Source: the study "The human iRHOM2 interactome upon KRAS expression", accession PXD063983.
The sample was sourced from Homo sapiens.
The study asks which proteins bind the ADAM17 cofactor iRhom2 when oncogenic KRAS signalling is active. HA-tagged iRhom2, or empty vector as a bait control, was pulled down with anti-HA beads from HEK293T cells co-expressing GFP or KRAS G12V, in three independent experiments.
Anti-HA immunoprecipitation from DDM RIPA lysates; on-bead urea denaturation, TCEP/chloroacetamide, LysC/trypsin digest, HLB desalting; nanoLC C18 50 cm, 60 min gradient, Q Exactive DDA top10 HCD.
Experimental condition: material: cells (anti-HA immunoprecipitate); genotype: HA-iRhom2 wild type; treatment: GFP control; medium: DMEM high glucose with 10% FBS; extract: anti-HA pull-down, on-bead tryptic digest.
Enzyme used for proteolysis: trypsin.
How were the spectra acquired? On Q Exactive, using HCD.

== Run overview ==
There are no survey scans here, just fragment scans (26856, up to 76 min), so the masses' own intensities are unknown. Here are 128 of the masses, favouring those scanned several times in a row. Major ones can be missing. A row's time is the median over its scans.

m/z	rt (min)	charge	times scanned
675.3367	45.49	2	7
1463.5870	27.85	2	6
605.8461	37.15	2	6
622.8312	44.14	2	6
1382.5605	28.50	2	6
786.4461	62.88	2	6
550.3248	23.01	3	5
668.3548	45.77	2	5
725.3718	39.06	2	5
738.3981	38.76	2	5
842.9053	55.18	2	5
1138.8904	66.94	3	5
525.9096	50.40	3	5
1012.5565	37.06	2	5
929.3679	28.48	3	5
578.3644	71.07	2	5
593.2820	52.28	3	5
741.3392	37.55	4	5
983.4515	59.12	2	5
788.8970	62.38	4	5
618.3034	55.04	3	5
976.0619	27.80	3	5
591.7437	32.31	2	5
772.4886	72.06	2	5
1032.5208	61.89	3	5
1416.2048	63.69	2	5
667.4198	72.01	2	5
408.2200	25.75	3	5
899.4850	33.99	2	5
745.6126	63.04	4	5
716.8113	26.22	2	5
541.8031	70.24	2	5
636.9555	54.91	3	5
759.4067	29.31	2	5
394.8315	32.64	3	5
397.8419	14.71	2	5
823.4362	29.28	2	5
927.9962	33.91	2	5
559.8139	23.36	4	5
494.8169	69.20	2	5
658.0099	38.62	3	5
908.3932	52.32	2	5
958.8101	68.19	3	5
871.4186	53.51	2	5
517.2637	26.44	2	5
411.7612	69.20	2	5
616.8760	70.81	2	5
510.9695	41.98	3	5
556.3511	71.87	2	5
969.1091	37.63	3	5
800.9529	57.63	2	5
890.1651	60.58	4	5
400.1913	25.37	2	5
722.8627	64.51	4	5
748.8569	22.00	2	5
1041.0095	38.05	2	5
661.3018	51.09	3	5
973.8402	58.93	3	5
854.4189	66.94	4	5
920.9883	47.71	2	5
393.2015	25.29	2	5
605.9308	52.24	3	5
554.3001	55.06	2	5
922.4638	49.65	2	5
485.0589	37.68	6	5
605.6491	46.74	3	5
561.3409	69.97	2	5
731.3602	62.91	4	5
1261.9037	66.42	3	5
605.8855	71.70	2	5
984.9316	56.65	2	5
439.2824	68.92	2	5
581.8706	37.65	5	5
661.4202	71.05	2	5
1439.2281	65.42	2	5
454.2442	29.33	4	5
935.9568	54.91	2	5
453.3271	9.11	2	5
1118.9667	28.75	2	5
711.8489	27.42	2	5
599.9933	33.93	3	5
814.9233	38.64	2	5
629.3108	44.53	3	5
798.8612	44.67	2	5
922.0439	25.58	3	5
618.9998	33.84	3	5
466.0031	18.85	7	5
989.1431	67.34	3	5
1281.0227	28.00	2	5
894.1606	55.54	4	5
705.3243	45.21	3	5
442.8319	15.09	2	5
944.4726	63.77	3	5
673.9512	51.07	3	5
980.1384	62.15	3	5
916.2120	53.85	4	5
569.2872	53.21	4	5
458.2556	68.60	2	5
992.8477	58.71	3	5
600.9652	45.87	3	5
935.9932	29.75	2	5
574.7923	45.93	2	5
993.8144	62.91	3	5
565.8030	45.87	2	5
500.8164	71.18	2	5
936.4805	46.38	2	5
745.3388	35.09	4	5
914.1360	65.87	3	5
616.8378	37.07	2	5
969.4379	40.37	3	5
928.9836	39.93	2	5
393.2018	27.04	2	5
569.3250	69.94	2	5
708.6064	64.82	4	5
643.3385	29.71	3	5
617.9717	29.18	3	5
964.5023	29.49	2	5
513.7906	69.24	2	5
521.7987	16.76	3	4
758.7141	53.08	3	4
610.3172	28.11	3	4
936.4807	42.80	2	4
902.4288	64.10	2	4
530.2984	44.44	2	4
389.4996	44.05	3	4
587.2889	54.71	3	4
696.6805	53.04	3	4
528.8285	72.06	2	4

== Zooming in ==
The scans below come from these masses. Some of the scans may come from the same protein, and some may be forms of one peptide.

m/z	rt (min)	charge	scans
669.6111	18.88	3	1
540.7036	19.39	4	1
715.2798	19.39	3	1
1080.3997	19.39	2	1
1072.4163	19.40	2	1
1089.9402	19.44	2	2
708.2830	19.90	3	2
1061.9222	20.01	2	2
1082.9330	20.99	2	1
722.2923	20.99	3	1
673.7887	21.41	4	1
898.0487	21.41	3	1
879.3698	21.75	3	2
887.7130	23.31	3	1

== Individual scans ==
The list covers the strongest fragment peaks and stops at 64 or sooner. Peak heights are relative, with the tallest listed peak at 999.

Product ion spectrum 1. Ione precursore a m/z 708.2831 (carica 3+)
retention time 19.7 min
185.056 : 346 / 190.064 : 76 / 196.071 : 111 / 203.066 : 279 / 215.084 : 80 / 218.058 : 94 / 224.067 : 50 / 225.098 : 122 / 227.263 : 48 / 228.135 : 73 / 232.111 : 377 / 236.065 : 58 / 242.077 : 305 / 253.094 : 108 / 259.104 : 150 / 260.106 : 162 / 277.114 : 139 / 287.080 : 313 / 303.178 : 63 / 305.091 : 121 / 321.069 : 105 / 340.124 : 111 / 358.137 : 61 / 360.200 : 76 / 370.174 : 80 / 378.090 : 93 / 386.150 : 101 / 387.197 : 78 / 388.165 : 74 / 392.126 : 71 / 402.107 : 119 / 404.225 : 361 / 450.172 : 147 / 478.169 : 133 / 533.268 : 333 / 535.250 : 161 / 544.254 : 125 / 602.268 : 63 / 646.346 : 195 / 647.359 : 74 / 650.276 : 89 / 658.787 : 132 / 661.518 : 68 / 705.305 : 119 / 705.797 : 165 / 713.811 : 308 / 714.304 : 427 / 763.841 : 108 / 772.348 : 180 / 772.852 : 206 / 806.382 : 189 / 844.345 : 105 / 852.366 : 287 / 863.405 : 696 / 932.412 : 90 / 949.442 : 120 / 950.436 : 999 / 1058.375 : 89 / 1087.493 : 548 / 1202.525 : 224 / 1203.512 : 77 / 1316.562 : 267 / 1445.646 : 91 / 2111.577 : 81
Putative IDs:
1. DSGC(+57.02)C(+57.02)VQNDHSGC(+57.02)IQ(+0.98)TQR, 0.99
Fragment assignments:
mz,ion
185.06,b2-H2O
190.06,int. GC(+57.02)-CO
203.07,b2
218.06,int. GC(+57.02)
225.10,int. HS
228.14,int. VQ
232.11,int. C(+57.02)V-CO
242.08,b3-H2O
253.09,int. DH
260.11,int. C(+57.02)V
287.08,int. SGC(+57.02)-H2O
303.18,y2
305.09,int. SGC(+57.02)
321.07,int. C(+57.02)C(+57.02)
340.12,int. DHS
358.14,int. QND
378.09,int. GC(+57.02)C(+57.02)
387.20,y3-NH3
388.17,int. C(+57.02)VQ
402.11,b4-H2O
404.23,y3
533.27,y4
535.25,y9-H2O++
544.25,y9++
646.35,y5
650.28,y11-NH3++
658.79,y11++
713.81,y12-H2O++
714.30,y12-NH3++
763.84,y13-NH3++
772.35,y13++
772.85,y13++ 13C
806.38,y6
852.37,y14++
863.41,y7
950.44,y8
1087.49,y9
1202.53,y10
1316.56,y11

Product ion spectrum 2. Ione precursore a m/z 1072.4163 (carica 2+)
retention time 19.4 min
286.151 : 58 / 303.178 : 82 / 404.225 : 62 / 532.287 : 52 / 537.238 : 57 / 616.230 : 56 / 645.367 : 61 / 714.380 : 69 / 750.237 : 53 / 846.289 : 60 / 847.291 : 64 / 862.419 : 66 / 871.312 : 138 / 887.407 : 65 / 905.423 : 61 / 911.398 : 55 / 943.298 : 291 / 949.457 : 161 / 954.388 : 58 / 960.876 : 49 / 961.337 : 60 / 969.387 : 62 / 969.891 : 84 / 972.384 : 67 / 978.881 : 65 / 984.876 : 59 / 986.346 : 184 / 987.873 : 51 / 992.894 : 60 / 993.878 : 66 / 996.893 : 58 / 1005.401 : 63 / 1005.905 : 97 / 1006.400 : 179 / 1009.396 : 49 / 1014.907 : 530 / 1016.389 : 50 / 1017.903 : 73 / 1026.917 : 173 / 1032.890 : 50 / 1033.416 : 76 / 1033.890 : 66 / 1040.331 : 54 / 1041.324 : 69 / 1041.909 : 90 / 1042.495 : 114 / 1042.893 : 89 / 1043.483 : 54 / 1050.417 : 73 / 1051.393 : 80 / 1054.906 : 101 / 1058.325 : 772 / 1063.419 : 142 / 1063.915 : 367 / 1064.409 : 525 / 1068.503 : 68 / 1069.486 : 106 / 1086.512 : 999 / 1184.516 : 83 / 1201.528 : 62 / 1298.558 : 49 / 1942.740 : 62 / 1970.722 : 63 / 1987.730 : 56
Putative IDs:
1. DSGC(+57.02)C(+57.02)VQNDHSGC(+57.02)IQTQR plus a sodium ion in place of a proton (+21.982 Da), site not determined, 0.40
Fragment assignments:
mz,ion
286.15,y2-NH3
303.18,y2
404.23,y3
532.29,y4
645.37,y5
750.24,b13++
862.42,y7
943.30,b8
949.46,y8
1058.33,b9
1063.42,prec-H2O++
1063.92,prec-NH3++
1064.41,prec-NH3++ 13C
1068.50,y9-H2O
1069.49,y9-NH3
1086.51,y9
1184.52,y10-NH3
1201.53,y10
1298.56,y11-NH3

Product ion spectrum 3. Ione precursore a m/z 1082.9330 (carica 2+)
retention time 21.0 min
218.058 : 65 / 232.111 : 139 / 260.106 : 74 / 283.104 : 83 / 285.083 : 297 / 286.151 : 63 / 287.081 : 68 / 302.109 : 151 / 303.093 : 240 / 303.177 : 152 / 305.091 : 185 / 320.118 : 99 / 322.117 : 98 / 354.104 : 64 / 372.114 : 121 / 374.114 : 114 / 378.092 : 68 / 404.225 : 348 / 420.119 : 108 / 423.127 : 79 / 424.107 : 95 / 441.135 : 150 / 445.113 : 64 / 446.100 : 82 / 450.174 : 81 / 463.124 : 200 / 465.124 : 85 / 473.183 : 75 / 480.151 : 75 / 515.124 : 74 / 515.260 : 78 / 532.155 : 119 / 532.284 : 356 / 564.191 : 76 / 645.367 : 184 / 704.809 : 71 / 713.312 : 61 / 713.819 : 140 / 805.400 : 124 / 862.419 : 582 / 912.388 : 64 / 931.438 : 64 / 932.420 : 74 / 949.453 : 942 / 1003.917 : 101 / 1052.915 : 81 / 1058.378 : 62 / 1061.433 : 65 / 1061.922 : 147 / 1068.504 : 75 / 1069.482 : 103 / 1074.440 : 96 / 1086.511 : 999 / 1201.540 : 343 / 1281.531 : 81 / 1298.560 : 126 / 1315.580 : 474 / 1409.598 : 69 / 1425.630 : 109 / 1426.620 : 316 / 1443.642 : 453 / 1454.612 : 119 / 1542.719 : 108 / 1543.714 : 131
Putative IDs:
1. (+43.01)-DSGC(+57.02)C(+57.02)VQNDHSGC(+57.02)IQTQR, 0.85
Fragment assignments:
mz,ion
218.06,int. GC(+57.02)
232.11,int. C(+57.02)V-CO
260.11,int. C(+57.02)V
285.08,b3-H2O
286.15,y2-NH3
287.08,int. SGC(+57.02)-H2O
303.09,b3
303.18,y2
305.09,int. SGC(+57.02)
378.09,int. GC(+57.02)C(+57.02)
404.23,y3
445.11,b4-H2O
463.12,b4
465.12,int. SGC(+57.02)C(+57.02)
515.26,y4-NH3
532.28,y4
645.37,y5
713.31,y12-H2O++
805.40,y6
862.42,y7
931.44,y8-H2O
932.42,y8-NH3
949.45,y8
1003.92,y17++
1068.50,y9-H2O
1069.48,y9-NH3
1086.51,y9
1201.54,y10
1298.56,y11-NH3
1315.58,y11
1425.63,y12-H2O
1426.62,y12-NH3
1443.64,y12
1542.72,y13
1543.71,y13 13C

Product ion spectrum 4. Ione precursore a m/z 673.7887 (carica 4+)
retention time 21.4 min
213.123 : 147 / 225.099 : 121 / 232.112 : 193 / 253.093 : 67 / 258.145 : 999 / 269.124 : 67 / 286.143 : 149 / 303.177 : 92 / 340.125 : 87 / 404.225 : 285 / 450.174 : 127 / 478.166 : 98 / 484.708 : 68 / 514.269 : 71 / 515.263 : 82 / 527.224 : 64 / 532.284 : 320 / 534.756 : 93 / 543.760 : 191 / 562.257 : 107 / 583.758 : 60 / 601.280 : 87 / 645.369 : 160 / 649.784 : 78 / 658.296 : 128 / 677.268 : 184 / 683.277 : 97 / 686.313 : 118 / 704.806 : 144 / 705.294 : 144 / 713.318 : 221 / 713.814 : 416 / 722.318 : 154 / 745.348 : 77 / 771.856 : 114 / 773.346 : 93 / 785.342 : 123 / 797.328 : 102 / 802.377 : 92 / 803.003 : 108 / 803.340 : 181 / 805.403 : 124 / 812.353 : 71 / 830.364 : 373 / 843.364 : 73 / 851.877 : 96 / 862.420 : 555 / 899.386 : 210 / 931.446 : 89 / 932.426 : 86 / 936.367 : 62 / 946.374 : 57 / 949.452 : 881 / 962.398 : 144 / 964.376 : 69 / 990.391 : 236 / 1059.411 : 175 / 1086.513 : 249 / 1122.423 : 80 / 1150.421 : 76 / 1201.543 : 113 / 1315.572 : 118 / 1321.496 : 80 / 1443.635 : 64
Against scan 3, the neutral mass is about 527.27 Da heavier. Shared peaks include that scan's y5, y6, y7, y8, y9, y10, y11 and y12. Moved by the same mass: that scan's b3 to 830.36 (b7 here), b4 to 990.39 (b8 here).
Putative IDs:
1. (+57.02)-DLERDSGC(+57.02)C(+57.02)VQNDHSGC(+57.02)IQTQR, 0.65
2. D(+57.02)LERDSGC(+57.02)C(+57.02)VQNDHSGC(+57.02)IQTQR, 0.05
Fragment assignments (best match):
mz,ion
225.10,int. HS
253.09,int. DH
258.15,a2
286.14,b2
303.18,y2
340.13,int. DHS
404.23,y3
514.27,y4-H2O
515.26,y4-NH3
532.28,y4
534.76,y9-H2O++
543.76,y9++
601.28,y10++
645.37,y5
649.78,y11-NH3++
658.30,y11++
686.31,b5
713.32,y12-H2O++
713.81,y12-NH3++
722.32,y12++
745.35,a6
771.86,y13++
773.35,b6
797.33,b20+++
803.00,y20+++
803.34,y20+++ 13C
805.40,y6
812.35,b7-H2O
830.36,b7
843.36,y14-NH3++
851.88,y14++
862.42,y7
931.45,y8-H2O
932.43,y8-NH3
949.45,y8
962.40,a8
990.39,b8
1086.51,y9
1122.42,a9
1150.42,b9
1201.54,y10
1315.57,y11
1443.64,y12

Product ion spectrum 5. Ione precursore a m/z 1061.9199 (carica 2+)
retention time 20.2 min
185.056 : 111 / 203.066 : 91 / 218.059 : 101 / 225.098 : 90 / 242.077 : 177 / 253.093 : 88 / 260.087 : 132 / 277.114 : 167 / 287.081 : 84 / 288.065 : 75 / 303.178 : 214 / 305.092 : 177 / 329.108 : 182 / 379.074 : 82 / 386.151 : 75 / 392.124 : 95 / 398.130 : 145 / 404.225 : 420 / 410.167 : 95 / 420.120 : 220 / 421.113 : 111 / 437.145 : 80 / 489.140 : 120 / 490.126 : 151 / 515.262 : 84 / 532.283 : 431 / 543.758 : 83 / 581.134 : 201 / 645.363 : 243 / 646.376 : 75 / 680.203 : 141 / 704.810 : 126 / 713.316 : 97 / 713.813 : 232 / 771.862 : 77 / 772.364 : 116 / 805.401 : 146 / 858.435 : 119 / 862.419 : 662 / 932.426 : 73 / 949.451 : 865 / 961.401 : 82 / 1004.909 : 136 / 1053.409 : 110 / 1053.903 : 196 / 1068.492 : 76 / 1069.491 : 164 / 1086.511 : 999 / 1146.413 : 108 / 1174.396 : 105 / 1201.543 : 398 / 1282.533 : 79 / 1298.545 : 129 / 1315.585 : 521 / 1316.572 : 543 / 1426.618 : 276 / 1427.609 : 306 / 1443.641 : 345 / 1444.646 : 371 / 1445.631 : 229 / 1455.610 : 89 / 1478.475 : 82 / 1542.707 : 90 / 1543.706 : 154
Putative IDs:
1. DSGC(+57.02)C(+57.02)VQN(+0.98)DHSGC(+57.02)IQTQR, 0.35
2. DSGC(+57.02)C(+57.02)VQ(+0.98)NDHSGC(+57.02)IQTQR, 0.15
Fragment assignments (best match):
mz,ion
185.06,b2-H2O
203.07,b2
218.06,int. GC(+57.02)
225.10,int. HS
242.08,b3-H2O
253.09,int. DH
260.09,b3
287.08,int. SGC(+57.02)-H2O
303.18,y2
305.09,int. SGC(+57.02)
392.12,a4
404.23,y3
420.12,b4
515.26,y4-NH3
532.28,y4
543.76,y9++
645.36,y5
713.81,y12-H2O++
772.36,y13++
805.40,y6
862.42,y7
932.43,y8-NH3
949.45,y8
1053.41,prec-NH3++
1053.90,prec-NH3++ 13C
1068.49,y9-H2O
1069.49,y9-NH3
1086.51,y9
1174.40,b10
1201.54,y10
1298.55,y11-H2O
1316.57,y11
1426.62,y12-H2O
1427.61,y12-NH3
1444.65,y12
1478.48,b13
1543.71,y13

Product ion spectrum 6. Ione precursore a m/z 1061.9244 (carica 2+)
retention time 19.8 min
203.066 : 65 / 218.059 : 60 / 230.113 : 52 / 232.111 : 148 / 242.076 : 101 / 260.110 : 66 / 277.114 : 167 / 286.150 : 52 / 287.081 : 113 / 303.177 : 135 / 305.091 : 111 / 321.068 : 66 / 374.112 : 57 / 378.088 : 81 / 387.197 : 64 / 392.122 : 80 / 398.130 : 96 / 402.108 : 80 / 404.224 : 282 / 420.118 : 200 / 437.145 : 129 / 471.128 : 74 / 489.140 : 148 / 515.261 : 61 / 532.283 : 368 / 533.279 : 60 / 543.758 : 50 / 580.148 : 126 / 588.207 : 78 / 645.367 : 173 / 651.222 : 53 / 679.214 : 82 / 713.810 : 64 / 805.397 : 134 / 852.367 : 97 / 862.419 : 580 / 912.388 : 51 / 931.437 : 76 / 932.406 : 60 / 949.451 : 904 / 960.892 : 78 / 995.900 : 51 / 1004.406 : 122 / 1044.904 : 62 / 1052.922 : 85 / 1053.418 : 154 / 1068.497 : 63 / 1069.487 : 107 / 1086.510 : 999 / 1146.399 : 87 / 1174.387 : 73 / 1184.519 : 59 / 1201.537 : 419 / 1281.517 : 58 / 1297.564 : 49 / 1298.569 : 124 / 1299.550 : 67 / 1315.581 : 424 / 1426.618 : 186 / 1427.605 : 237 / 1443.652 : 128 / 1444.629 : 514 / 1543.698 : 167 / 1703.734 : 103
Same neutral mass as scan 1, in a different charge state and at about the same time. A modification may sit on another residue here, which would move the fragments between the two sites. Shared peaks include scan 1's b2, y2, y3 and y14++.
Putative IDs:
1. DSGC(+57.02)C(+57.02)VQ(+0.98)NDHSGC(+57.02)IQTQR, 0.90
2. DSGC(+57.02)C(+57.02)VQN(+0.98)DHSGC(+57.02)IQTQR, 0.05
Fragment assignments (best match):
mz,ion
203.07,b2
218.06,int. GC(+57.02)
230.11,int. QT
242.08,b3-H2O
286.15,y2-NH3
287.08,int. SGC(+57.02)-H2O
303.18,y2
305.09,int. SGC(+57.02)
321.07,int. C(+57.02)C(+57.02)
378.09,int. GC(+57.02)C(+57.02)
387.20,y3-NH3
392.12,a4
402.11,b4-H2O
404.22,y3
420.12,b4
515.26,y4-NH3
532.28,y4
543.76,y9++
580.15,b5
645.37,y5
651.22,a6
679.21,b6
713.81,y12-H2O++
805.40,y6
852.37,y14++
862.42,y7
931.44,y8-H2O
949.45,y8
960.89,y16++
995.90,y17-NH3++
1004.41,y17++
1052.92,prec-H2O++
1053.42,prec-H2O++ 13C
1068.50,y9-H2O
1069.49,y9-NH3
1086.51,y9
1146.40,a10
1174.39,b10
1184.52,y10-NH3
1201.54,y10
1297.56,y11-H2O
1315.58,y11
1426.62,y12-H2O
1427.61,y12-NH3
1444.63,y12
1543.70,y13
1703.73,y14

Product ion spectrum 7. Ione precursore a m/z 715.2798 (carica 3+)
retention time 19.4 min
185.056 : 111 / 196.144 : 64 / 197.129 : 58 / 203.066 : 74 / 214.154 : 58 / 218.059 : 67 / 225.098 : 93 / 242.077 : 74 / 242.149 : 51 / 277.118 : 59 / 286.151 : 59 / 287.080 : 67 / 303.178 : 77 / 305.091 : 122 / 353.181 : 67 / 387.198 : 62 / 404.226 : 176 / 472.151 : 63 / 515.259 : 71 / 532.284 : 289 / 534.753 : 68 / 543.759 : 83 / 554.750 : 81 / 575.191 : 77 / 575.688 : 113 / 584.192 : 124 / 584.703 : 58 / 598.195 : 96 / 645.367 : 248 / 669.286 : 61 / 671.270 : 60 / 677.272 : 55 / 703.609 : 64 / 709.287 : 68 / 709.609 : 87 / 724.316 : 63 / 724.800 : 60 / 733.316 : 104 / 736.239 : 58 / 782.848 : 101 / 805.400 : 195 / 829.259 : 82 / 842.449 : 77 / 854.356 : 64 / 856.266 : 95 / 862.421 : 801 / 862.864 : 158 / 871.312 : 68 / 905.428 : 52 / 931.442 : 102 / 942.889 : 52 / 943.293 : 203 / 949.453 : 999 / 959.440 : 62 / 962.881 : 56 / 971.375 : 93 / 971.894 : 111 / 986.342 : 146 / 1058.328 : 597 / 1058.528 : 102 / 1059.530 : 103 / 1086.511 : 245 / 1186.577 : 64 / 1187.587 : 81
Against scan 6, the neutral mass is about 20.98 Da heavier. The peaks in common include that scan's y3, y4, y5, y6, y7, y8, y9 and y9++. Shifted by that mass, divided by the ion's charge: scan 6's y14++ to 862.86.
Putative IDs:
1. DSGC(+57.02)C(+57.02)VQNDHSGC(+57.02)IQTQR plus a sodium ion in place of a proton (+21.982 Da), site not determined, 0.90
Fragment assignments:
mz,ion
185.06,b2-H2O
203.07,b2
214.15,int. IQ-CO
218.06,int. GC(+57.02)
225.10,int. HS
242.08,b3-H2O
242.15,int. IQ
286.15,y2-NH3
287.08,int. SGC(+57.02)-H2O
303.18,y2
305.09,int. SGC(+57.02)
387.20,y3-NH3
404.23,y3
515.26,y4-NH3
532.28,y4
534.75,y9-H2O++
543.76,y9++
598.20,b10++
645.37,y5
669.29,y11++
709.61,prec-NH3+++
724.32,y12-H2O++
724.80,y12-NH3++
733.32,y12++
782.85,y13++
805.40,y6
854.36,y14-NH3++
862.42,y7
862.86,y14++
931.44,y8-H2O
949.45,y8
962.88,y16-NH3++
1058.33,b9
1086.51,y9

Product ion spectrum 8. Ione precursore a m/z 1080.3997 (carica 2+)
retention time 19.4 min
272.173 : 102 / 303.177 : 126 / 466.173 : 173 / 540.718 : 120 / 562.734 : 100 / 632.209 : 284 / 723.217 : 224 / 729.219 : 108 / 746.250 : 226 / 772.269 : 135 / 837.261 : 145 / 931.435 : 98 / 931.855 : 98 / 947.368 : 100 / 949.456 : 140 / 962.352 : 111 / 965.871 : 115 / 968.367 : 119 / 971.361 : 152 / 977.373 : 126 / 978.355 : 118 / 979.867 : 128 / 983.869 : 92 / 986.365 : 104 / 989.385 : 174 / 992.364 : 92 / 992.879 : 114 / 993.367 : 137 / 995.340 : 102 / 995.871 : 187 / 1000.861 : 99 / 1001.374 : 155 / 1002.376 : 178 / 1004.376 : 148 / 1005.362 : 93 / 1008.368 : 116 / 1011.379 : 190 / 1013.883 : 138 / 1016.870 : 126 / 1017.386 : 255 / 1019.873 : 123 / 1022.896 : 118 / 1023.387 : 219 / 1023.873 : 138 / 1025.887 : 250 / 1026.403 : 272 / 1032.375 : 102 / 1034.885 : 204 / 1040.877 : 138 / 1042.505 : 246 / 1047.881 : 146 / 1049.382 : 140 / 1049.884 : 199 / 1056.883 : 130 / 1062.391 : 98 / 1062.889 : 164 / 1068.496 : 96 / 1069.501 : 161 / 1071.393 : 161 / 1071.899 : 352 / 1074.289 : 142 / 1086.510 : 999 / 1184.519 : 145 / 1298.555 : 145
Putative IDs:
1. DSGC(+57.02)C(+57.02)VQNDHSGC(+57.02)IQTQR with a potassium ion in place of a proton (+37.956 Da) (unlocalised), 0.35
Fragment assignments:
mz,ion
303.18,y2
931.44,y8-H2O
949.46,y8
993.37,b17++
1068.50,y9-H2O
1069.50,y9-NH3
1071.39,prec-H2O++
1071.90,prec-NH3++
1074.29,b9
1086.51,y9
1184.52,y10-NH3
1298.56,y11-NH3

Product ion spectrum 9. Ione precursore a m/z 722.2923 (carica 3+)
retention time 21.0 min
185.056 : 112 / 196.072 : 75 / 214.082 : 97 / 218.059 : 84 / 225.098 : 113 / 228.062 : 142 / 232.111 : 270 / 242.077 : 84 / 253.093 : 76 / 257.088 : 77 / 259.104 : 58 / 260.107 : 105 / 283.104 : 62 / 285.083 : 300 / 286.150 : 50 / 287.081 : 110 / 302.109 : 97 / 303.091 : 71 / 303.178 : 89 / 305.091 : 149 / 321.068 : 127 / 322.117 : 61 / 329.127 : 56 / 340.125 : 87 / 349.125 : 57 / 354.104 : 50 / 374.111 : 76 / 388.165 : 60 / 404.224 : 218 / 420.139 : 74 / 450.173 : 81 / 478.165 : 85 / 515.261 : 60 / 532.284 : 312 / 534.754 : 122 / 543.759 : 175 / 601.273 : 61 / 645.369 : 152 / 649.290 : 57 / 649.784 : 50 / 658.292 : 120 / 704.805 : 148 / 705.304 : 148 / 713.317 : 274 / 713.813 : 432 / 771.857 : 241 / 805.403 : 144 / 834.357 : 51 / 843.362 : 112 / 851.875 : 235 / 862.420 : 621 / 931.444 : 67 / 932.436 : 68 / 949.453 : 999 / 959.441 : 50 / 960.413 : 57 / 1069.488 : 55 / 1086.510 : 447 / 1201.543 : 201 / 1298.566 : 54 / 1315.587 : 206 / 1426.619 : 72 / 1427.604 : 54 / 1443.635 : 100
The same neutral mass as scan 3, in a different charge state and at about the same time. Shared peaks include that scan's y5, y6, y7, y8, y9, y10, y11 and y12.
Putative IDs:
1. (+43.01)-DSGC(+57.02)C(+57.02)VQNDHSGC(+57.02)IQTQR, 0.85
Fragment assignments:
mz,ion
218.06,int. GC(+57.02)
225.10,int. HS
228.06,b2-H2O
232.11,int. C(+57.02)V-CO
253.09,int. DH
260.11,int. C(+57.02)V
285.08,b3-H2O
286.15,y2-NH3
287.08,int. SGC(+57.02)-H2O
303.09,b3
303.18,y2
305.09,int. SGC(+57.02)
321.07,int. C(+57.02)C(+57.02)
322.12,int. DHS-H2O
340.13,int. DHS
388.17,int. C(+57.02)VQ
404.22,y3
420.14,int. C(+57.02)C(+57.02)V
515.26,y4-NH3
532.28,y4
534.75,y9-H2O++
543.76,y9++
601.27,y10++
645.37,y5
649.29,y11-H2O++
649.78,y11-NH3++
658.29,y11++
713.32,y12-H2O++
713.81,y12-NH3++
771.86,y13++
805.40,y6
843.36,y14-NH3++
851.88,y14++
862.42,y7
931.44,y8-H2O
932.44,y8-NH3
949.45,y8
1069.49,y9-NH3
1086.51,y9
1201.54,y10
1298.57,y11-NH3
1315.59,y11
1426.62,y12-NH3
1443.64,y12

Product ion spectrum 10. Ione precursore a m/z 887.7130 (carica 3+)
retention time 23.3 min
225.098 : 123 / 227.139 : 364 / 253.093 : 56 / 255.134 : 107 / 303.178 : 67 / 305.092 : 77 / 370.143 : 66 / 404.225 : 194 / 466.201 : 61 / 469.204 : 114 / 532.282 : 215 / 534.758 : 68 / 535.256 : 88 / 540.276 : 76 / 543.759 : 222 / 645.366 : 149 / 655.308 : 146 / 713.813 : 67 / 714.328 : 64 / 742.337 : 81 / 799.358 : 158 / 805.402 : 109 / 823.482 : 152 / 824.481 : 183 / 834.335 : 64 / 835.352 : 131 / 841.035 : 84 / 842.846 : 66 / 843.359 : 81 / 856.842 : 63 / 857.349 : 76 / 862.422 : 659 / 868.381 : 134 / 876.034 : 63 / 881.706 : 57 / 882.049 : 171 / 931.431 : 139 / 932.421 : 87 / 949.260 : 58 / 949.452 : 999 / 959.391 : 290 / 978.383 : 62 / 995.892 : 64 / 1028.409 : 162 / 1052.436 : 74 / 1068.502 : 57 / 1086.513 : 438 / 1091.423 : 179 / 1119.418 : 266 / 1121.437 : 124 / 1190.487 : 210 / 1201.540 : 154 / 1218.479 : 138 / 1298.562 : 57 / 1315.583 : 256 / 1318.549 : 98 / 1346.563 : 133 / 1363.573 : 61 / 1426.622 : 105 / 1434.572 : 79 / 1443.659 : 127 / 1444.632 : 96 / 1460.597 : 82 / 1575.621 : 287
Relative to scan 9, the neutral mass is about 496.26 Da heavier. The peaks in common include scan 9's y5, y6, y7, y8, y9, y9++, y10 and y11. Shifted by that mass: that scan's b3 to 799.36 (b7 here).
Putative IDs:
1. (+26.02)-DLERDSGC(+57.02)C(+57.02)VQNDHSGC(+57.02)IQTQR, 0.90
Fragment assignments:
mz,ion
225.10,int. HS
227.14,a2
253.09,int. DH
255.13,b2
303.18,y2
305.09,int. SGC(+57.02)
404.23,y3
532.28,y4
534.76,y9-H2O++
535.26,y9-H2O++ 13C
540.28,b4
543.76,y9++
645.37,y5
655.31,b5
713.81,y12-NH3++
742.34,b6
799.36,b7
805.40,y6
843.36,y14-NH3++
856.84,b14++
857.35,b14++ 13C
862.42,y7
881.71,prec-H2O+++
932.42,y8-NH3
949.45,y8
959.39,b8
1052.44,y18-H2O++
1068.50,y9-H2O
1086.51,y9
1091.42,a9
1119.42,b9
1190.49,a10
1201.54,y10
1218.48,b10
1298.56,y11-NH3
1315.58,y11
1318.55,a11
1346.56,b11
1426.62,y12-NH3
1460.60,b12
1575.62,b13

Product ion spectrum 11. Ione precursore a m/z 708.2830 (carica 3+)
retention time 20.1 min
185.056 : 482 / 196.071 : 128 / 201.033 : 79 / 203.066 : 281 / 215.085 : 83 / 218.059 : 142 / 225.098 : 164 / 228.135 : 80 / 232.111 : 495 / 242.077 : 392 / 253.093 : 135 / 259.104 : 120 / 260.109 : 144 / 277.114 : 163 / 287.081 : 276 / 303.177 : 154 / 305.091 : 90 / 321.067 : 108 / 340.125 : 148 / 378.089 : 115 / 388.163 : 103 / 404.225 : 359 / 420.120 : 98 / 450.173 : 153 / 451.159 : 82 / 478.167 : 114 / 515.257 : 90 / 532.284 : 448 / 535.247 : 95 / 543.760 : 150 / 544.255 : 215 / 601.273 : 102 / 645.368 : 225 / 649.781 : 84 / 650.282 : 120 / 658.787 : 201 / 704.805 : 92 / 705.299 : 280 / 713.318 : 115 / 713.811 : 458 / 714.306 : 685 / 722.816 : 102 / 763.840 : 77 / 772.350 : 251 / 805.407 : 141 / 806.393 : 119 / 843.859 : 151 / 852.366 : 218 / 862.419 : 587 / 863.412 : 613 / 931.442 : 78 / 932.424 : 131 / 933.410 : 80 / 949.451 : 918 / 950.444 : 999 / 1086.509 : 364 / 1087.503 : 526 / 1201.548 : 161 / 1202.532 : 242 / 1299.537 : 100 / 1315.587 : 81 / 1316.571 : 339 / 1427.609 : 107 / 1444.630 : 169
The same precursor as scan 1 and at about the same time. A modification may sit on another residue here, which would move the fragments between the two sites. Recurring here: that scan's b2, y2, y3, y11, y11++, y13++ and y14++.
Putative IDs:
1. DSGC(+57.02)C(+57.02)VQN(+0.98)DHSGC(+57.02)IQTQR, 0.98
Fragment assignments:
mz,ion
185.06,b2-H2O
203.07,b2
218.06,int. GC(+57.02)
225.10,int. HS
228.14,int. VQ
232.11,int. C(+57.02)V-CO
242.08,b3-H2O
253.09,int. DH
260.11,int. C(+57.02)V
287.08,int. SGC(+57.02)-H2O
303.18,y2
305.09,int. SGC(+57.02)
321.07,int. C(+57.02)C(+57.02)
340.13,int. DHS
378.09,int. GC(+57.02)C(+57.02)
388.16,int. C(+57.02)VQ
404.23,y3
420.12,b4
515.26,y4-NH3
532.28,y4
535.25,y9-NH3++
543.76,y9++
601.27,y10++
645.37,y5
649.78,y11-H2O++
650.28,y11-H2O++ 13C
658.79,y11++
713.81,y12-H2O++
714.31,y12-NH3++
722.82,y12++
763.84,y13-NH3++
772.35,y13++
805.41,y6
843.86,y14-NH3++
852.37,y14++
862.42,y7
931.44,y8-H2O
932.42,y8-NH3
949.45,y8
1086.51,y9
1201.55,y10
1299.54,y11-NH3
1316.57,y11
1427.61,y12-NH3
1444.63,y12

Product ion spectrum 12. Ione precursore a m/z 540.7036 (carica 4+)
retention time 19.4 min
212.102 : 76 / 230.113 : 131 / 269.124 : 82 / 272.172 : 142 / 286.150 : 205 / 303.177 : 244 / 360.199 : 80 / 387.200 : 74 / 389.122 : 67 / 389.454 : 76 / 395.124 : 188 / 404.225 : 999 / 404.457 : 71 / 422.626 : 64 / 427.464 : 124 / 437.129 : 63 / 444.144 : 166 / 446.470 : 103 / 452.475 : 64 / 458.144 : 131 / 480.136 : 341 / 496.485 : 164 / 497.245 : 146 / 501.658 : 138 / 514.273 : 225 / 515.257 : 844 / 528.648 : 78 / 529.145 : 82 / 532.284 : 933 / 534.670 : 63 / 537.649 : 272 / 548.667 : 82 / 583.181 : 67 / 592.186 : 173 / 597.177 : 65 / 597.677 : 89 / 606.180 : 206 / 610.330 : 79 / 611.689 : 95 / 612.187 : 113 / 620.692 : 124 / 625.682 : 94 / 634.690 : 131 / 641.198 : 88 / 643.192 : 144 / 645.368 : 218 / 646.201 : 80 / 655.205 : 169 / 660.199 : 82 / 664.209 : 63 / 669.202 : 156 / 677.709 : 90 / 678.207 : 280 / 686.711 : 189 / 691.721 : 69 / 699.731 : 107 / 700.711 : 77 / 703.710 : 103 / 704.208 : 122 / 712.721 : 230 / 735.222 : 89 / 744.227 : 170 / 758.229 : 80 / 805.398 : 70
Putative IDs:
1. DSGC(+57.02)C(+57.02)VQNDHSGC(+57.02)IQTQR, carrying a calcium ion in place of two protons (+37.947 Da) at an undetermined site, 0.40
Fragment assignments:
mz,ion
212.10,int. QT-H2O
230.11,int. QT
286.15,y2-NH3
303.18,y2
387.20,y3-NH3
404.23,y3
514.27,y4-H2O
515.26,y4-NH3
532.28,y4
597.18,b10-H2O++
597.68,b10-H2O++ 13C
606.18,b10++
645.37,y5
669.20,b12-H2O++
678.21,b12++
805.40,y6

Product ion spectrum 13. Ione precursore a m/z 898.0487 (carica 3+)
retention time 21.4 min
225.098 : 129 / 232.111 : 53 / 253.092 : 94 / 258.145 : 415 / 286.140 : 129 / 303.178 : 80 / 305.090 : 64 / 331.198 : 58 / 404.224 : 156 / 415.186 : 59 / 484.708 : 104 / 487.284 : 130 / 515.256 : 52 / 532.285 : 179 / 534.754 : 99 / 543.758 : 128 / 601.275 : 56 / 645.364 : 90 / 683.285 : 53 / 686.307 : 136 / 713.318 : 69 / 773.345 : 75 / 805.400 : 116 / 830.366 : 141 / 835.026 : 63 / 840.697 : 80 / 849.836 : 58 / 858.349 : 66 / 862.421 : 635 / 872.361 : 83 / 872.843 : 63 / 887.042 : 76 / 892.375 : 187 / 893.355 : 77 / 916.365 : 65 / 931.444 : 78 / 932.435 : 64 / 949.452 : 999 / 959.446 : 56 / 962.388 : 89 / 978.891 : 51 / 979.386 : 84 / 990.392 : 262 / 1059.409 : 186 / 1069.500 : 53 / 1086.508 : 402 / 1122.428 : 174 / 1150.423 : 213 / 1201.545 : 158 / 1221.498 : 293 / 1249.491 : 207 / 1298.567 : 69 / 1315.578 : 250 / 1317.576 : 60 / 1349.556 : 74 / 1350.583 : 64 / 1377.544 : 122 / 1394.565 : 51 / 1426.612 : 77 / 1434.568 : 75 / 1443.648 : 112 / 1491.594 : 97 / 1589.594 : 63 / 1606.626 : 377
Relative to scan 10, this peptide measures about 31.01 Da heavier. Shared peaks include scan 10's y5, y6, y7, y8, y9, y9++, y10 and y11. Moved by the same mass: scan 10's b2 to 286.14, b5 to 686.31, b6 to 773.35, b7 to 830.37, b8 to 990.39.
Putative IDs:
1. (+57.02)-DLERDSGC(+57.02)C(+57.02)VQNDHSGC(+57.02)IQTQR, 0.60
2. D(+57.02)LERDSGC(+57.02)C(+57.02)VQNDHSGC(+57.02)IQTQR, 0.10
Fragment assignments (best match):
mz,ion
225.10,int. HS
253.09,int. DH
258.15,a2
286.14,b2
303.18,y2
305.09,int. SGC(+57.02)
404.22,y3
415.19,b3
515.26,y4-NH3
532.29,y4
534.75,y9-H2O++
543.76,y9++
601.28,y10++
645.36,y5
686.31,b5
713.32,y12-H2O++
773.35,b6
805.40,y6
830.37,b7
840.70,y21+++
862.42,y7
892.38,prec-NH3+++
931.44,y8-H2O
932.44,y8-NH3
949.45,y8
990.39,b8
1069.50,y9-NH3
1086.51,y9
1122.43,a9
1150.42,b9
1201.55,y10
1221.50,a10
1249.49,b10
1298.57,y11-NH3
1315.58,y11
1349.56,a11
1377.54,b11
1426.61,y12-NH3
1443.65,y12
1491.59,b12
1589.59,b13-NH3
1606.63,b13

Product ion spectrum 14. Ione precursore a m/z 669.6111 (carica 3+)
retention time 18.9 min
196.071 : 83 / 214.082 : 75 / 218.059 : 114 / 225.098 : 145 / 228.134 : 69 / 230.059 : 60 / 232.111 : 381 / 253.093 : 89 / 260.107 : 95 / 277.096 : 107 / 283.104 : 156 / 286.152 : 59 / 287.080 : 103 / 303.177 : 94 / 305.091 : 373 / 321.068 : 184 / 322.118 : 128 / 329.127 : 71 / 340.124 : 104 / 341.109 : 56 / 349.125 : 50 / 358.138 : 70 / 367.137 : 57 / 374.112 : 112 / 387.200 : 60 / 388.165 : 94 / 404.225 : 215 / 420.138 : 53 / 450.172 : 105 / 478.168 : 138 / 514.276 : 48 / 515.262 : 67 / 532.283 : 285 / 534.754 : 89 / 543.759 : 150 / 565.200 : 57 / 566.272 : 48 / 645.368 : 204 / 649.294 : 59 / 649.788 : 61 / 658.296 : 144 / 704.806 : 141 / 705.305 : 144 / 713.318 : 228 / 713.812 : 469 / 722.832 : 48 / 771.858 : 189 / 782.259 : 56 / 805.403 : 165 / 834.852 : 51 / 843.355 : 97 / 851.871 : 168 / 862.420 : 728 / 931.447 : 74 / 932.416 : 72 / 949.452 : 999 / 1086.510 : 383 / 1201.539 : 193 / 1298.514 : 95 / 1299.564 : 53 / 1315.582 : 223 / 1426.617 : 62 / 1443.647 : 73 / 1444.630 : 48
Relative to scan 11, the neutral mass is about 116.02 Da lighter. Shared peaks include scan 11's y4, y5, y6, y7, y8, y9, y9++ and y10.
Putative IDs:
1. SGC(+57.02)C(+57.02)VQNDHSGC(+57.02)IQTQR, 0.99
Fragment assignments:
mz,ion
218.06,int. GC(+57.02)
225.10,int. HS
228.13,int. VQ
232.11,int. C(+57.02)V-CO
253.09,int. DH
260.11,int. C(+57.02)V
277.10,a3
286.15,y2-NH3
287.08,b3-H2O
303.18,y2
305.09,b3
321.07,int. C(+57.02)C(+57.02)
340.12,int. DHS
358.14,int. QND
367.14,int. NDH
387.20,y3-NH3
388.17,int. C(+57.02)VQ
404.23,y3
420.14,int. C(+57.02)C(+57.02)V
514.28,y4-H2O
515.26,y4-NH3
532.28,y4
534.75,y9-H2O++
543.76,y9++
645.37,y5
649.29,y11-H2O++
658.30,y11++
713.32,y12-H2O++
713.81,y12-NH3++
771.86,y13++
805.40,y6
843.36,y14-NH3++
851.87,y14++
862.42,y7
931.45,y8-H2O
949.45,y8
1086.51,y9
1201.54,y10
1315.58,y11
1426.62,y12-NH3
1443.65,y12

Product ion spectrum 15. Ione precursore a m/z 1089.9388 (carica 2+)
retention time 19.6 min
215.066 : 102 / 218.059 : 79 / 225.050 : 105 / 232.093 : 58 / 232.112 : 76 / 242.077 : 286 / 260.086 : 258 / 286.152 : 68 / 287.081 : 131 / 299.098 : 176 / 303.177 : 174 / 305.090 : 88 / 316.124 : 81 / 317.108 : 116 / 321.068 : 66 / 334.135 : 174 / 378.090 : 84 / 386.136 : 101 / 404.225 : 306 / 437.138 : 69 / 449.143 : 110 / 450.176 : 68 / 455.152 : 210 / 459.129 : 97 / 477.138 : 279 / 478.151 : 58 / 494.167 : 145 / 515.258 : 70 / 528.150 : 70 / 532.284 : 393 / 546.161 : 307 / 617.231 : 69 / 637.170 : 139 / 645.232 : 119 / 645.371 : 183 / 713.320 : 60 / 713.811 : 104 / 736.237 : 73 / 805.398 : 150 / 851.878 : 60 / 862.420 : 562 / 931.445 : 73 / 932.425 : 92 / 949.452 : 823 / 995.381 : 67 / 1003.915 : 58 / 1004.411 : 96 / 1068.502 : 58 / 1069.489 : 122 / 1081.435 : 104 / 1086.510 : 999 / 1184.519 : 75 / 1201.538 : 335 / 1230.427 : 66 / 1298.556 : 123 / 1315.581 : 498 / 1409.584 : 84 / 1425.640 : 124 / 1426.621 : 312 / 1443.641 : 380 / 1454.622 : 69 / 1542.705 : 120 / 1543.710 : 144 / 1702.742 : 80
Compared with scan 9, the neutral mass is about 14.01 Da heavier. Shared peaks include that scan's y6, y7, y8, y9, y10, y11, y12 and y14++. Moved by the same mass: that scan's b3 to 317.11.
Putative IDs:
1. (+57.02)-DSGC(+57.02)C(+57.02)VQNDHSGC(+57.02)IQTQR, 0.80
2. D(+57.02)SGC(+57.02)C(+57.02)VQNDHSGC(+57.02)IQTQR, 0.05
Fragment assignments (best match):
mz,ion
218.06,int. GC(+57.02)
232.09,a2
242.08,b2-H2O
260.09,b2
286.15,y2-NH3
287.08,int. SGC(+57.02)-H2O
299.10,b3-H2O
303.18,y2
305.09,int. SGC(+57.02)
317.11,b3
321.07,int. C(+57.02)C(+57.02)
378.09,int. GC(+57.02)C(+57.02)
404.23,y3
449.14,a4
459.13,b4-H2O
477.14,b4
515.26,y4-NH3
532.28,y4
637.17,b5
645.37,y5
713.32,y12-H2O++
713.81,y12-NH3++
736.24,b6
805.40,y6
851.88,y14++
862.42,y7
931.45,y8-H2O
932.43,y8-NH3
949.45,y8
1003.92,y17++
1004.41,y17++ 13C
1068.50,y9-H2O
1069.49,y9-NH3
1081.44,prec-NH3++
1086.51,y9
1184.52,y10-NH3
1201.54,y10
1230.43,b10
1298.56,y11-NH3
1315.58,y11
1425.64,y12-H2O
1426.62,y12-NH3
1443.64,y12
1542.71,y13
1543.71,y13 13C
1702.74,y14

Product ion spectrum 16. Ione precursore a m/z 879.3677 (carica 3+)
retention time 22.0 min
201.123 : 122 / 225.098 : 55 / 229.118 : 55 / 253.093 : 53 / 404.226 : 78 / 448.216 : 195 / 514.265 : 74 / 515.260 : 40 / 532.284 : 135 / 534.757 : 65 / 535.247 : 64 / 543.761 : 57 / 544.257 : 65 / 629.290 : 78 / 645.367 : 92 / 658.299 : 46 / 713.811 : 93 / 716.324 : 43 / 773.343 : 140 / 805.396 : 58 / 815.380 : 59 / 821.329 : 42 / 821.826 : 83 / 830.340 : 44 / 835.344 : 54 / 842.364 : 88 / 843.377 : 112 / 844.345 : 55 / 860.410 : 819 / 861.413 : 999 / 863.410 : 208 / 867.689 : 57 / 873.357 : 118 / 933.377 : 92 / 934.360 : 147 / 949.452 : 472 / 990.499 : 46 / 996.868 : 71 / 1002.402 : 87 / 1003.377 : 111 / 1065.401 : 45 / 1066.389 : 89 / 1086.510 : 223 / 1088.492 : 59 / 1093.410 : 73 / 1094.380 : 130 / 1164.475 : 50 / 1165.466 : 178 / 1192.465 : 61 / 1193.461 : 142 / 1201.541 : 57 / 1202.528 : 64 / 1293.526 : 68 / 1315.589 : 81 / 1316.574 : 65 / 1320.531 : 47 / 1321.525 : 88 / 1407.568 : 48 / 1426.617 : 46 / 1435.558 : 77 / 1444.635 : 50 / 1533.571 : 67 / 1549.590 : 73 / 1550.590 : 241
Relative to scan 6, the neutral mass is about 513.25 Da heavier. Recurring here: scan 6's y5, y6, y8, y9, y9++, y10, y11 and y12. Shifted by that mass: scan 6's b2 to 716.32 (b6 here), b4 to 933.38 (b8 here), b5 to 1093.41 (b9 here), b6 to 1192.47 (b10 here).
Putative IDs:
1. DLERDSGC(+57.02)C(+57.02)VQ(+0.98)NDHSGC(+57.02)IQTQR, 0.55
2. DLERDSGC(+57.02)C(+57.02)VQN(+0.98)DHSGC(+57.02)IQTQR, 0.35
Fragment assignments (best match):
mz,ion
201.12,a2
229.12,b2
404.23,y3
514.27,b4
515.26,y4-NH3
532.28,y4
534.76,y9-H2O++
535.25,y9-NH3++
543.76,y9++
544.26,y9++ 13C
629.29,b5
645.37,y5
658.30,y11++
713.81,y12-H2O++
716.32,b6
773.34,b7
805.40,y6
873.36,prec-H2O+++
933.38,b8
949.45,y8
1086.51,y9
1093.41,b9
1164.48,a10
1192.47,b10
1201.54,y10
1293.53,a11
1315.59,y11
1321.53,b11
1407.57,a12
1426.62,y12-H2O
1435.56,b12
1444.64,y12
1533.57,b13-NH3
1550.59,b13

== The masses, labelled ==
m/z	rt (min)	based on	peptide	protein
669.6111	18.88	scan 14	SGC(+57.02)C(+57.02)VQNDHSGC(+57.02)IQTQR	RHBDF2
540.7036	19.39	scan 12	DSGC(+57.02)C(+57.02)VQNDHSGC(+57.02)IQTQR plus a calcium ion in place of two protons (+37.947 Da), site not determined (only a guess)	RHBDF2, if the peptide is right
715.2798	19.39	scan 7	DSGC(+57.02)C(+57.02)VQNDHSGC(+57.02)IQTQR plus a sodium ion in place of a proton (+21.982 Da), site not determined	RHBDF2
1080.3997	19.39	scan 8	DSGC(+57.02)C(+57.02)VQNDHSGC(+57.02)IQTQR + a potassium ion in place of a proton (+37.956 Da) (site open) (only a guess)	RHBDF2, if the peptide is right
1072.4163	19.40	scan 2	DSGC(+57.02)C(+57.02)VQNDHSGC(+57.02)IQTQR and a sodium ion in place of a proton (+21.982 Da), position not fixed by the fragments (only a guess)	RHBDF2, if the peptide is right
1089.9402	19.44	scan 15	(+57.02)-DSGC(+57.02)C(+57.02)VQNDHSGC(+57.02)IQTQR (site uncertain)	RHBDF2
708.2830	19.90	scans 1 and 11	DSGC(+57.02)C(+57.02)VQNDHSGC(+57.02)IQ(+0.98)TQR	RHBDF2
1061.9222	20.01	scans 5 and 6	DSGC(+57.02)C(+57.02)VQ(+0.98)NDHSGC(+57.02)IQTQR (site uncertain)	RHBDF2
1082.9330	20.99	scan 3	(+43.01)-DSGC(+57.02)C(+57.02)VQNDHSGC(+57.02)IQTQR	RHBDF2
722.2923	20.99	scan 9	(+43.01)-DSGC(+57.02)C(+57.02)VQNDHSGC(+57.02)IQTQR	RHBDF2
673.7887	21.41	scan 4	(+57.02)-DLERDSGC(+57.02)C(+57.02)VQNDHSGC(+57.02)IQTQR (uncertain)	RHBDF2, if the peptide is right
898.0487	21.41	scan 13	(+57.02)-DLERDSGC(+57.02)C(+57.02)VQNDHSGC(+57.02)IQTQR (uncertain)	RHBDF2, if the peptide is right
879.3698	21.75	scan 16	DLERDSGC(+57.02)C(+57.02)VQ(+0.98)NDHSGC(+57.02)IQTQR (site uncertain)	RHBDF2
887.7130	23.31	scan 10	(+26.02)-DLERDSGC(+57.02)C(+57.02)VQNDHSGC(+57.02)IQTQR	RHBDF2

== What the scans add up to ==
- Scans 1, 3, 6, 7, 9, 10, 11, 14, 15 and 16: 3 peptides of Inactive rhomboid protein 2 (RHBDF2, Q6PJF5). These scans cover residues 492-513 of its 856 residues. Scans 2, 4, 5, 8, 12 and 13 may belong here too.